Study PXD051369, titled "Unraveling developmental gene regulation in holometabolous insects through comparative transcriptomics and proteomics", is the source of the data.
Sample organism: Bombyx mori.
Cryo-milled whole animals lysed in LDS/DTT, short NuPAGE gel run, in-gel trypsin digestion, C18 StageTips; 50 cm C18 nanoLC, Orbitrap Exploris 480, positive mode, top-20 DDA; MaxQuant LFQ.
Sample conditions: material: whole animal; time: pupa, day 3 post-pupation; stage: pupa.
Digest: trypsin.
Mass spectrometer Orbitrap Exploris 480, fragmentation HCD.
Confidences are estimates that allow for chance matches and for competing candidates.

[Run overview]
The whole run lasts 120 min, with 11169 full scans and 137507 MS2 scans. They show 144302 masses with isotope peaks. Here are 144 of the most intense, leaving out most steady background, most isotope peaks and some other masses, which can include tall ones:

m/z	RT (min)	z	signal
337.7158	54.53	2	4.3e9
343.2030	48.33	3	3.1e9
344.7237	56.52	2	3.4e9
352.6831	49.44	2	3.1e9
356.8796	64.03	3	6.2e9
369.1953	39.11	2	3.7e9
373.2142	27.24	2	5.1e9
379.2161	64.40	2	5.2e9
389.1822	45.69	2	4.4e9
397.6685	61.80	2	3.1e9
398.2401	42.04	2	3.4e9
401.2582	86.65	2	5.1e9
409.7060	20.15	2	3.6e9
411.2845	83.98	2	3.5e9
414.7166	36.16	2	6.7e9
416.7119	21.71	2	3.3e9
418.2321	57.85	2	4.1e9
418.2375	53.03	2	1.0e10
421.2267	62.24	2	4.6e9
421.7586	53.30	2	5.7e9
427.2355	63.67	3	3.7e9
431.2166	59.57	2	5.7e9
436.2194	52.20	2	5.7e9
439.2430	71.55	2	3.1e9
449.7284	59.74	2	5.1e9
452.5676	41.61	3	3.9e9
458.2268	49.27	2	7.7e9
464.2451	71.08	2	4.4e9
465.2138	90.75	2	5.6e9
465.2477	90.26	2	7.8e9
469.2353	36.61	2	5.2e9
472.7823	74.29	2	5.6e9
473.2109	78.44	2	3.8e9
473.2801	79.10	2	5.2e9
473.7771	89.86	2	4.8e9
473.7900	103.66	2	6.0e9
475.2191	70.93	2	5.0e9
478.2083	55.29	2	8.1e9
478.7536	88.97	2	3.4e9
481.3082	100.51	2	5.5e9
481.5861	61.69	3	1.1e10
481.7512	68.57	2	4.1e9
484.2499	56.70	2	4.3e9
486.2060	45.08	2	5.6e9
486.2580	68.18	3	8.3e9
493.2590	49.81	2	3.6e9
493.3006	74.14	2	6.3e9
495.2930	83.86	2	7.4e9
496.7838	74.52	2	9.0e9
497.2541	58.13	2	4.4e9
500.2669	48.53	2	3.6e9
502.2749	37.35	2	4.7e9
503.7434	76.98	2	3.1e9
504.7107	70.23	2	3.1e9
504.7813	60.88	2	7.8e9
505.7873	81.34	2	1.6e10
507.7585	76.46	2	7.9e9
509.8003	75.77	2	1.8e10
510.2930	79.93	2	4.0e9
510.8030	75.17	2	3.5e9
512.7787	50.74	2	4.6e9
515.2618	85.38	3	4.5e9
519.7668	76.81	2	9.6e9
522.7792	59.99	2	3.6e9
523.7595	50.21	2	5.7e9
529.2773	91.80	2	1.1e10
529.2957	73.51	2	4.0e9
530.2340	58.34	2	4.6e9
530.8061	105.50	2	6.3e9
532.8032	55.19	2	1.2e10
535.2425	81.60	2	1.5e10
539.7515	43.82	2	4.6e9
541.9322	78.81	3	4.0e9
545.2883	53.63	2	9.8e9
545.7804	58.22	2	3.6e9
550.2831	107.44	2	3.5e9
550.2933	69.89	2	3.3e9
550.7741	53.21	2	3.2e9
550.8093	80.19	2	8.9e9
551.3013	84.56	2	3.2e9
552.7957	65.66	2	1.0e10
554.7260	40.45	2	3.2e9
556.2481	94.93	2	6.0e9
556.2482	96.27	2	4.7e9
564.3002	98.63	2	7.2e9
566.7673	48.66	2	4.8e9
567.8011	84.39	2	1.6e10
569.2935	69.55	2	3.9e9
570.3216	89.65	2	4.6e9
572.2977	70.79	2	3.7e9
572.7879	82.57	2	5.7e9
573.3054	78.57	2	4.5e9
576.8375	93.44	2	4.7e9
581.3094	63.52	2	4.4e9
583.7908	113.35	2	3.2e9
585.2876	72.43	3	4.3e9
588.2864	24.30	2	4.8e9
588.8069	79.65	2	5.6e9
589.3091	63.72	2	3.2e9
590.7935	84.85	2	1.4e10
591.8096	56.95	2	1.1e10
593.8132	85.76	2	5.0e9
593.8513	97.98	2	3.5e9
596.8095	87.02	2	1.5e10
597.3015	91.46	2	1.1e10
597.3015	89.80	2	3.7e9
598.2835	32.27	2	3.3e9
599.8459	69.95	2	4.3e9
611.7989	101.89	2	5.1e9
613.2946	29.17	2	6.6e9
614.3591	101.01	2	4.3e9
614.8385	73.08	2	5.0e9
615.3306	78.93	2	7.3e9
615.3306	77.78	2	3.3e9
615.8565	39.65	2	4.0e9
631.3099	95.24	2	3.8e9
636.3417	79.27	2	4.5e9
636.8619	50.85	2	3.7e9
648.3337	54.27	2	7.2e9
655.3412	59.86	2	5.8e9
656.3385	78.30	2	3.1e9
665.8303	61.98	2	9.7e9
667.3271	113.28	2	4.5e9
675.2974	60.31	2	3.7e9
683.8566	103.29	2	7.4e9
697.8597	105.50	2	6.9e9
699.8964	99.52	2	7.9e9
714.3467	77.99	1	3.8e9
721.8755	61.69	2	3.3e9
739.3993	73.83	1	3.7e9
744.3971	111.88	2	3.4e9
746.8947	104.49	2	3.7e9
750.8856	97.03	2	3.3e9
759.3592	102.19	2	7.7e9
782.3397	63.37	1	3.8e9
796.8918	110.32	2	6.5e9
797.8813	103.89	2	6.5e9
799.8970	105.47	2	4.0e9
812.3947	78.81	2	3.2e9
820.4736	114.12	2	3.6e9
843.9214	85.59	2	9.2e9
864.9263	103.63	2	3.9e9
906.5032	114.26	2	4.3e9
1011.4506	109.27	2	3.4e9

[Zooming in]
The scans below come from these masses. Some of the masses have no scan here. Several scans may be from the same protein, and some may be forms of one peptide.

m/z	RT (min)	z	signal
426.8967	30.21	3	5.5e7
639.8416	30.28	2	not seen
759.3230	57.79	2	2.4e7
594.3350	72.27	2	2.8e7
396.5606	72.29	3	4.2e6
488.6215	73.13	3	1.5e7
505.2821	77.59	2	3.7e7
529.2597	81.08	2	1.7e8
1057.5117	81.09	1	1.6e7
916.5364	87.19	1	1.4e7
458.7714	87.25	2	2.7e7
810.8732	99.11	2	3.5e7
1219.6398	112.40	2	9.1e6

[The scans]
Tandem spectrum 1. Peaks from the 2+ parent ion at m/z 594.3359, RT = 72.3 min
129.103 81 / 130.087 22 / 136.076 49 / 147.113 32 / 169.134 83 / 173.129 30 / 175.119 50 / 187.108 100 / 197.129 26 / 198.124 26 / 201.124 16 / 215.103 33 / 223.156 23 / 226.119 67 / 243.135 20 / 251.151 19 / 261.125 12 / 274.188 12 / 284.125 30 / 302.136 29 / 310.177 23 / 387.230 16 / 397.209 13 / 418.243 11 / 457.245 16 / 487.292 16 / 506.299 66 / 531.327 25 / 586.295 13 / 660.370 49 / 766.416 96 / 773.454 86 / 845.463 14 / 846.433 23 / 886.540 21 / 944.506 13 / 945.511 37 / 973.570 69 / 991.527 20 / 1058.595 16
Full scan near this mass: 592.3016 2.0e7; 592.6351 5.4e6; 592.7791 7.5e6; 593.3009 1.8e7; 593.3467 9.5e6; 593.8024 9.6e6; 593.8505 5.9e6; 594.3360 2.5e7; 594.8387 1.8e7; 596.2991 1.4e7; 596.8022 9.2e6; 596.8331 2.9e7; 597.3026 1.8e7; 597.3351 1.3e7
Best hit: DVSILELKDR (0.99)
Interpreted peaks: 175.119 -> y1, 418.243 -> y3, 531.327 -> y4, 660.370 -> y5, 773.454 -> y6, 387.230 -> y6++, 886.540 -> y7, 973.570 -> y8, 487.292 -> y8++, 215.103 -> b2, 302.136 -> b3, 284.125 -> b3-H2O, 397.209 -> b4-H2O, 187.108 -> a2

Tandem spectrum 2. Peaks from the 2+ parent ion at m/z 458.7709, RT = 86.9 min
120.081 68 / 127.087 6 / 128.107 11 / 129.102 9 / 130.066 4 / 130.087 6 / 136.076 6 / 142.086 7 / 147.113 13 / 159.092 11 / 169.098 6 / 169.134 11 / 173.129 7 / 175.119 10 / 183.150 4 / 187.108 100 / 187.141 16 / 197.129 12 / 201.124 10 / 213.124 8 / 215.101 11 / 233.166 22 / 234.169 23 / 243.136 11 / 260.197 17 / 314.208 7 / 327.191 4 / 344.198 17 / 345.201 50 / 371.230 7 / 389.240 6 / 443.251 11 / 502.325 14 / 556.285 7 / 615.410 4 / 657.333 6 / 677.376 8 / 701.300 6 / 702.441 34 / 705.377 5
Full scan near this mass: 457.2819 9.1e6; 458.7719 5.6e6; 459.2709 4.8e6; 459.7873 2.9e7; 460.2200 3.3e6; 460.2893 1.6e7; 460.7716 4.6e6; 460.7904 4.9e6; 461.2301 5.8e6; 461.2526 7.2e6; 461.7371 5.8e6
Compared with scan 1, the neutral mass is about 271.13 Da lighter. The peaks in common include that scan's b2. Moved by the same mass: scan 1's y3 to 147.113 (y1 here), y4 to 260.197 (y2 here), y5 to 389.240 (y3 here), y6 to 502.325 (y4 here), y7 to 615.410 (y5 here).
Best hit: DVSILELK (0.99)
Interpreted peaks: 147.113 -> y1, 260.197 -> y2, 389.240 -> y3, 502.325 -> y4, 615.410 -> y5, 702.441 -> y6, 215.101 -> b2, 129.102 -> y1-H2O, 130.087 -> y1-NH3, 371.230 -> y3-H2O, 187.108 -> a2, 314.208 -> int. SIL, 443.251 -> int. SILE

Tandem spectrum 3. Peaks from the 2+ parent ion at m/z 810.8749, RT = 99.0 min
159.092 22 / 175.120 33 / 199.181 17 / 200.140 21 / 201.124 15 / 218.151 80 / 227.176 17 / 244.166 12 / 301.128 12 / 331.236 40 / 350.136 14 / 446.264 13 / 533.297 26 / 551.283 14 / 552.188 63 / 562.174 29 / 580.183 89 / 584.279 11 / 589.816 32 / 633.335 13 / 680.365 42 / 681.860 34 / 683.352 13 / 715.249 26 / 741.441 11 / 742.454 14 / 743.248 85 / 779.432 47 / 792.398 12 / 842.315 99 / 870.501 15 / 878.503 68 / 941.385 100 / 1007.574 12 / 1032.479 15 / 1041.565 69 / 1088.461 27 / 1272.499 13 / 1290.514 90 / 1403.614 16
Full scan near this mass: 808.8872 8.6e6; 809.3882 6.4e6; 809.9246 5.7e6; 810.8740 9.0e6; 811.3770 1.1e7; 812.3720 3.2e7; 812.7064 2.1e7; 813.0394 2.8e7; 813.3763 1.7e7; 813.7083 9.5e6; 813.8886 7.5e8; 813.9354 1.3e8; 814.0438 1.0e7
Best hit: C[Pyro-carbamidomethyl]DPSHYVVFSDLAK (0.75) / something else (0.25)
Interpreted peaks: 218.151 -> y2, 331.236 -> y3, 446.264 -> y4, 533.297 -> y5, 680.365 -> y6, 779.432 -> y7, 878.503 -> y8, 1041.565 -> y9, 589.816 -> y10++, 633.335 -> y11++, 681.860 -> y12++, 580.183 -> b5, 743.248 -> b6, 842.315 -> b7, 941.385 -> b8, 1088.461 -> b9, 1290.514 -> b11, 200.140 -> y2-H2O, 201.124 -> y2-NH3, 562.174 -> b5-H2O, 1272.499 -> b11-H2O, 552.188 -> a5, 715.249 -> a6, 350.136 -> int. FSD, 683.352 -> int. PSHYVV

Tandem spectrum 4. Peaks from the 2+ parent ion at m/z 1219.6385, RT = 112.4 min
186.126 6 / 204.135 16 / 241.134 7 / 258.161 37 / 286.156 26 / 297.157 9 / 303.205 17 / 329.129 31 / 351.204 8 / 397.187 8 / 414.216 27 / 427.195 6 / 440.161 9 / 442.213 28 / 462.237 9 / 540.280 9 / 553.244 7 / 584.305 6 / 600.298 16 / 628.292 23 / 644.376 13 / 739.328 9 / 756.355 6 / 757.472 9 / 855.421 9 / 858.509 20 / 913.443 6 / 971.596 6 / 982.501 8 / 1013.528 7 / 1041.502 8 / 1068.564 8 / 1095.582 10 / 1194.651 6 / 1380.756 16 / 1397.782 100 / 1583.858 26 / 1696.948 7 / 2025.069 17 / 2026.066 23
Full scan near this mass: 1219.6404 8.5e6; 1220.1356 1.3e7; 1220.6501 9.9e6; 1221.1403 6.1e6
Best hit: WVQPAC[Carbamidomethyl]LWPSNQITLNNIVGK (0.99)
Interpreted peaks: 204.135 -> y2, 303.205 -> y3, 644.376 -> y6, 858.509 -> y8, 971.596 -> y9, 1397.782 -> y13, 1583.858 -> y14, 1696.948 -> y15, 2025.069 -> y18, 286.156 -> b2, 414.216 -> b3, 855.421 -> b7, 1041.502 -> b8, 186.126 -> y2-H2O, 1380.756 -> y13-NH3, 1068.564 -> y19-NH3++, 397.187 -> b3-NH3, 258.161 -> a2, 297.157 -> int. QPA, 329.129 -> int. PAC[Carbamidomethyl], 427.195 -> int. PSNQ, 442.213 -> int. PAC[Carbamidomethyl]L, 540.280 -> int. PSNQI, 628.292 -> int. PAC[Carbamidomethyl]LW, 2026.066 -> y18 isotope

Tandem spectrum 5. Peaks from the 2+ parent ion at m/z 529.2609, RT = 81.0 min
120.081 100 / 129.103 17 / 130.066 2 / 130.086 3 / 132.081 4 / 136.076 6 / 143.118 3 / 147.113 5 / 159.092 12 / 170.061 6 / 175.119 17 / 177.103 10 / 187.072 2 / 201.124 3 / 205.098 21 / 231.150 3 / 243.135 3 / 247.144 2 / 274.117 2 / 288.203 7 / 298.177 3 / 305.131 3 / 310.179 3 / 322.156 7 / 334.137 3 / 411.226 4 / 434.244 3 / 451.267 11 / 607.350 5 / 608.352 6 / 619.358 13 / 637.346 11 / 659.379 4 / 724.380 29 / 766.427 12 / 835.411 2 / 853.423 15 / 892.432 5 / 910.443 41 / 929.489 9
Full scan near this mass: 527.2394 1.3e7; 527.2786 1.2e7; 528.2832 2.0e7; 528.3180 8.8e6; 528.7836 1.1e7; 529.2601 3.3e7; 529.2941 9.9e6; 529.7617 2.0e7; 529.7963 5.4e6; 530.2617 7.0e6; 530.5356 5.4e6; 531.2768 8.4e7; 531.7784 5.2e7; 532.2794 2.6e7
Best hit: FGESWYLR (0.99)
Interpreted peaks: 175.119 -> y1, 288.203 -> y2, 451.267 -> y3, 637.346 -> y4, 724.380 -> y5, 853.423 -> y6, 910.443 -> y7, 205.098 -> b2, 334.137 -> b3, 434.244 -> y3-NH3, 835.411 -> y6-H2O, 892.432 -> y7-H2O, 177.103 -> a2, 187.072 -> int. GE, 274.117 -> int. SW, 120.081 -> immonium F, 136.076 -> immonium Y, 159.092 -> immonium W

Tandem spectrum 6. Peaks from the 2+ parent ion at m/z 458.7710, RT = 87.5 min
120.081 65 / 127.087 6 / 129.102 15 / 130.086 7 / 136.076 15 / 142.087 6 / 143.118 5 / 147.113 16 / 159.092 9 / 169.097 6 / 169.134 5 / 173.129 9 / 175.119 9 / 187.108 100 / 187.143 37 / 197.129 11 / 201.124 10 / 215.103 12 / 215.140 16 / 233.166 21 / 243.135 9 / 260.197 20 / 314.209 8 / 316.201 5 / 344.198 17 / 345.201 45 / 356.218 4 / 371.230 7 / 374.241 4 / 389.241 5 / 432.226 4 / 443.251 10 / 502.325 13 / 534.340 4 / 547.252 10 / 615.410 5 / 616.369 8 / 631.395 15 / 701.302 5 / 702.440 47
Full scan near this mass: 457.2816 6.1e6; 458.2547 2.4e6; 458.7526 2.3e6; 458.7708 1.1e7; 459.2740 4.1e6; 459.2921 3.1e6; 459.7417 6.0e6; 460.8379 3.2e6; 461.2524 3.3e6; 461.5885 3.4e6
Same precursor as scan 2. Shared peaks include scan 2's b2, y1, y2, y3, y4, y5 and y6.
Best hit: DVSILELK (0.99)
Interpreted peaks: 147.113 -> y1, 260.197 -> y2, 389.241 -> y3, 502.325 -> y4, 615.410 -> y5, 702.440 -> y6, 215.103 -> b2, 129.102 -> y1-H2O, 130.086 -> y1-NH3, 371.230 -> y3-H2O, 187.108 -> a2, 314.209 -> int. SIL, 356.218 -> int. ILE, 443.251 -> int. SILE

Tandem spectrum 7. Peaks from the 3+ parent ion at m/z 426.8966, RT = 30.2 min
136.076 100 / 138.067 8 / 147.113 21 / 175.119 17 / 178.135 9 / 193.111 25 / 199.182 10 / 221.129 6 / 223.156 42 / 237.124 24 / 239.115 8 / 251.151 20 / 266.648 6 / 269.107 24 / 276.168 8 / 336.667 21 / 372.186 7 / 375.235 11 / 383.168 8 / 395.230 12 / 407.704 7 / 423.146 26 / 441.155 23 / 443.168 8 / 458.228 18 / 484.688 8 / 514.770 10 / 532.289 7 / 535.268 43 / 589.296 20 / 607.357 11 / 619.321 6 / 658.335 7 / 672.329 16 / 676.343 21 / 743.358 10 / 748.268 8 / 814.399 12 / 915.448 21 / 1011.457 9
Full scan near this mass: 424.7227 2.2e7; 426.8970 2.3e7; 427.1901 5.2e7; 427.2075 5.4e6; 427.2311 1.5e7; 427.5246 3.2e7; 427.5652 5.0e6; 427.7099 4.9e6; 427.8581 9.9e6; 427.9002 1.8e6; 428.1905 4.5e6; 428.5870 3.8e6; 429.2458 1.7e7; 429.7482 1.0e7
Best hit: HIITAAHC[Carbamidomethyl]VTR (0.99)
Interpreted peaks: 175.119 -> y1, 276.168 -> y2, 375.235 -> y3, 535.268 -> y4, 672.329 -> y5, 336.667 -> y5++, 743.358 -> y6, 372.186 -> y6++, 814.399 -> y7, 407.704 -> y7++, 915.448 -> y8, 458.228 -> y8++, 514.770 -> y9++, 251.151 -> b2, 607.357 -> b6, 223.156 -> a2

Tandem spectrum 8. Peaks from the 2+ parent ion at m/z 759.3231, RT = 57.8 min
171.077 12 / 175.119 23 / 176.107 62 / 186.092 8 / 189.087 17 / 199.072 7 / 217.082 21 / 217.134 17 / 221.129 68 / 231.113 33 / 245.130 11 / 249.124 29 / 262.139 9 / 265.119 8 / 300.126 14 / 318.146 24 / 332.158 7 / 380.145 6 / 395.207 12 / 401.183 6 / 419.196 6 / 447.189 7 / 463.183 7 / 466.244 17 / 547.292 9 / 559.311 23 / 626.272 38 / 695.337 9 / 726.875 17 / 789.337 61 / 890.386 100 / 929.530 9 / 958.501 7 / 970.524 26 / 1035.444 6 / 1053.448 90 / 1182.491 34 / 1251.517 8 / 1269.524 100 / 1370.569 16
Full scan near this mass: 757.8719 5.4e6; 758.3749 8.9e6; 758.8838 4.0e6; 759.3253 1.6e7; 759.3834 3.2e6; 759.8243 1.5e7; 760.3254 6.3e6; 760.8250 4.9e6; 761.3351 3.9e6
Best hit: FTSEYTYC[Carbamidomethyl]AGYR (0.99)
Interpreted peaks: 175.119 -> y1, 395.207 -> y3, 466.244 -> y4, 626.272 -> y5, 789.337 -> y6, 890.386 -> y7, 1053.448 -> y8, 1182.491 -> y9, 1269.524 -> y10, 1370.569 -> y11, 249.124 -> b2, 1035.444 -> y8-H2O, 1251.517 -> y10-H2O, 231.113 -> b2-H2O, 318.146 -> b3-H2O, 447.189 -> b4-H2O, 221.129 -> a2, 171.077 -> int. TS-H2O, 189.087 -> int. TS, 199.072 -> int. SE-H2O, 217.082 -> int. SE, 265.119 -> int. YT, 380.145 -> int. SEY

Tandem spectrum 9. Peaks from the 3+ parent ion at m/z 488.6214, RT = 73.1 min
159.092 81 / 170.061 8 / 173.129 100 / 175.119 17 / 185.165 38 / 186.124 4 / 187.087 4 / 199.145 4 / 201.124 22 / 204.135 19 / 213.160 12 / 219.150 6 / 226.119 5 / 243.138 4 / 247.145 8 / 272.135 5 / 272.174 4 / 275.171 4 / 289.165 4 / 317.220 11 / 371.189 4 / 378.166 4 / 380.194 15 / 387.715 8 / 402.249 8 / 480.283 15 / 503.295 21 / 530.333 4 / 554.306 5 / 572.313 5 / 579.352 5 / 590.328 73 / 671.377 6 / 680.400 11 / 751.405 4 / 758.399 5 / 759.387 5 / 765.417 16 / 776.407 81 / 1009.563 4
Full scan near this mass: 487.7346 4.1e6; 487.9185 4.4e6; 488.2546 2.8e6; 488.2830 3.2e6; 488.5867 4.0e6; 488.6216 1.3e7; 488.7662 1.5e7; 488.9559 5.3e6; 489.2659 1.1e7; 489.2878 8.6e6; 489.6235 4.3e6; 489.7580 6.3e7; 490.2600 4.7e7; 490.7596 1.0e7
Best hit: LVNKDTLTVYLGK (0.99)
Interpreted peaks: 204.135 -> y2, 317.220 -> y3, 480.283 -> y4, 579.352 -> y5, 680.400 -> y6, 1009.563 -> y9, 213.160 -> b2, 671.377 -> b6, 186.124 -> y2-H2O, 219.150 -> b4-H2O++, 185.165 -> a2

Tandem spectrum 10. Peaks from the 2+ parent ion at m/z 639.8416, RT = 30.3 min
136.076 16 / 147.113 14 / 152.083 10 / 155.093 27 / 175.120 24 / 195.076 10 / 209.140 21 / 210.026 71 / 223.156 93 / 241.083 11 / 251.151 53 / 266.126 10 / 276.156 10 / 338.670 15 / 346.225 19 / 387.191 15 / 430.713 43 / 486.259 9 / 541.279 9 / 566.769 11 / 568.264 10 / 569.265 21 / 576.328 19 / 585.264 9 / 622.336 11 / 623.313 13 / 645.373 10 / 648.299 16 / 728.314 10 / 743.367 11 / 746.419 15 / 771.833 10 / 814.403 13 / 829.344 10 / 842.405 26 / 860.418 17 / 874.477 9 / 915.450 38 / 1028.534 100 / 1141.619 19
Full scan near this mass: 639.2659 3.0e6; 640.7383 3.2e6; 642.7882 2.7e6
Same neutral mass as scan 7, at another charge and at about the same time. Shared peaks include scan 7's b2, y1, y6, y7 and y8.
Best hit: HIITAAHC[Carbamidomethyl]VTR (0.99)
Interpreted peaks: 175.120 -> y1, 743.367 -> y6, 814.403 -> y7, 915.450 -> y8, 1028.534 -> y9, 1141.619 -> y10, 251.151 -> b2, 346.225 -> b3-H2O, 223.156 -> a2

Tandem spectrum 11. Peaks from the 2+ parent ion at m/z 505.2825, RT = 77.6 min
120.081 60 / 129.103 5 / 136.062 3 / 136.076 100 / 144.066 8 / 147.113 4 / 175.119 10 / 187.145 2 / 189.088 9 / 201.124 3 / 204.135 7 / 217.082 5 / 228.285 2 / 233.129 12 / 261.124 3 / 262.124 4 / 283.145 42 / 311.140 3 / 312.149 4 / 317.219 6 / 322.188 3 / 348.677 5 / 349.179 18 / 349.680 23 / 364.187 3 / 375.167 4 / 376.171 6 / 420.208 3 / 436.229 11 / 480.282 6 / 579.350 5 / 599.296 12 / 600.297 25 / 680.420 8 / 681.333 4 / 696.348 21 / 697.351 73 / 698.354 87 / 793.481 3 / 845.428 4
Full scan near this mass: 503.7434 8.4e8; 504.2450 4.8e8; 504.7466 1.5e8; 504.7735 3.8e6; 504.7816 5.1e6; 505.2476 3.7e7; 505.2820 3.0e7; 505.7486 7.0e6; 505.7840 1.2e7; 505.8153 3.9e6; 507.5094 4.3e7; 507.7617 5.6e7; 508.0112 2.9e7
Compared with scan 9, this peptide measures about 454.29 Da lighter. The peaks in common include scan 9's y2, y3, y4 and y5. Shifted by that mass: that scan's b6 to 217.082 (b2 here).
Best hit: DTLTVYLGK (0.99)
Interpreted peaks: 147.113 -> y1, 204.135 -> y2, 317.219 -> y3, 480.282 -> y4, 579.350 -> y5, 793.481 -> y7, 217.082 -> b2, 129.103 -> y1-H2O, 189.088 -> a2, 364.187 -> int. TVY, 136.076 -> immonium Y

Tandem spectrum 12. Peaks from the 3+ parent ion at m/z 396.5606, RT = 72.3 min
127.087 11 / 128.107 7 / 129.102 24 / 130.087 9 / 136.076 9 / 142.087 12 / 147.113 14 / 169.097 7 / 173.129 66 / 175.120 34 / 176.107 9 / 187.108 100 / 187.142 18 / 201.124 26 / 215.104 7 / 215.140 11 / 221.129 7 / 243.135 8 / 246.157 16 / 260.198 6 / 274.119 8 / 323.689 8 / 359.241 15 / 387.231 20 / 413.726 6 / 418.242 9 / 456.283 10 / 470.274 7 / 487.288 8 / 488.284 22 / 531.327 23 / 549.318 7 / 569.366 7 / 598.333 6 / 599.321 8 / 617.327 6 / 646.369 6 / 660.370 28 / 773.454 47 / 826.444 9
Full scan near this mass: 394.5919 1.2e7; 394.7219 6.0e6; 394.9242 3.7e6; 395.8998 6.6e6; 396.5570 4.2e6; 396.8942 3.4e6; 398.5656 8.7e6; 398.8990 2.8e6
The same neutral mass as scan 1, in a different charge state and at about the same time. The peaks in common include that scan's b2, y1, y3, y4, y5, y6, y6++ and y8++.
Best hit: DVSILELKDR (0.99)
Interpreted peaks: 175.120 -> y1, 418.242 -> y3, 531.327 -> y4, 660.370 -> y5, 773.454 -> y6, 387.231 -> y6++, 487.288 -> y8++, 215.104 -> b2, 187.108 -> a2, 173.129 -> int. SI-CO, 201.124 -> int. SI, 215.140 -> int. LE-CO, 243.135 -> int. LE

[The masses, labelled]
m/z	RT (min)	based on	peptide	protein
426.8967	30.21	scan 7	HIITAAHC[Carbamidomethyl]VTR	Peptidase S1 domain-containing protein (A0A8R2DN59)
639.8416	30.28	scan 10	HIITAAHC[Carbamidomethyl]VTR	Peptidase S1 domain-containing protein (A0A8R2DN59)
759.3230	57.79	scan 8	FTSEYTYC[Carbamidomethyl]AGYR	Peptidase S1 domain-containing protein (A0A8R2DN59)
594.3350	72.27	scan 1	DVSILELKDR	Peptidase S1 domain-containing protein (A0A8R2DN59)
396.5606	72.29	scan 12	DVSILELKDR	Peptidase S1 domain-containing protein (A0A8R2DN59)
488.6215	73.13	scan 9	LVNKDTLTVYLGK	Peptidase S1 domain-containing protein (A0A8R2DN59)
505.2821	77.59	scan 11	DTLTVYLGK	Peptidase S1 domain-containing protein (A0A8R2DN59)
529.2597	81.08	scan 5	FGESWYLR	Peptidase S1 domain-containing protein (A0A8R2DN59)
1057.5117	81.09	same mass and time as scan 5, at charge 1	FGESWYLR	Peptidase S1 domain-containing protein (A0A8R2DN59)
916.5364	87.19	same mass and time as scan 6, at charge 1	DVSILELK	Peptidase S1 domain-containing protein (A0A8R2DN59)
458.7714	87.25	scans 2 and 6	DVSILELK	Peptidase S1 domain-containing protein (A0A8R2DN59)
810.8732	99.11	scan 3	C[Pyro-carbamidomethyl]DPSHYVVFSDLAK (uncertain)	Peptidase S1 domain-containing protein (A0A8R2DN59), if the peptide is right
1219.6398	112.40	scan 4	WVQPAC[Carbamidomethyl]LWPSNQITLNNIVGK	Peptidase S1 domain-containing protein (A0A8R2DN59)

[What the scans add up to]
- Scans 1, 2, 4, 5, 6, 7, 8, 9, 10, 11 and 12: 8 peptides of Peptidase S1 domain-containing protein (A0A8R2DN59). These scans cover residues 390-400, 406-418, 450-459, 465-485, 528-539 and 558-565 of its 605 residues. Scan 3 may belong here too.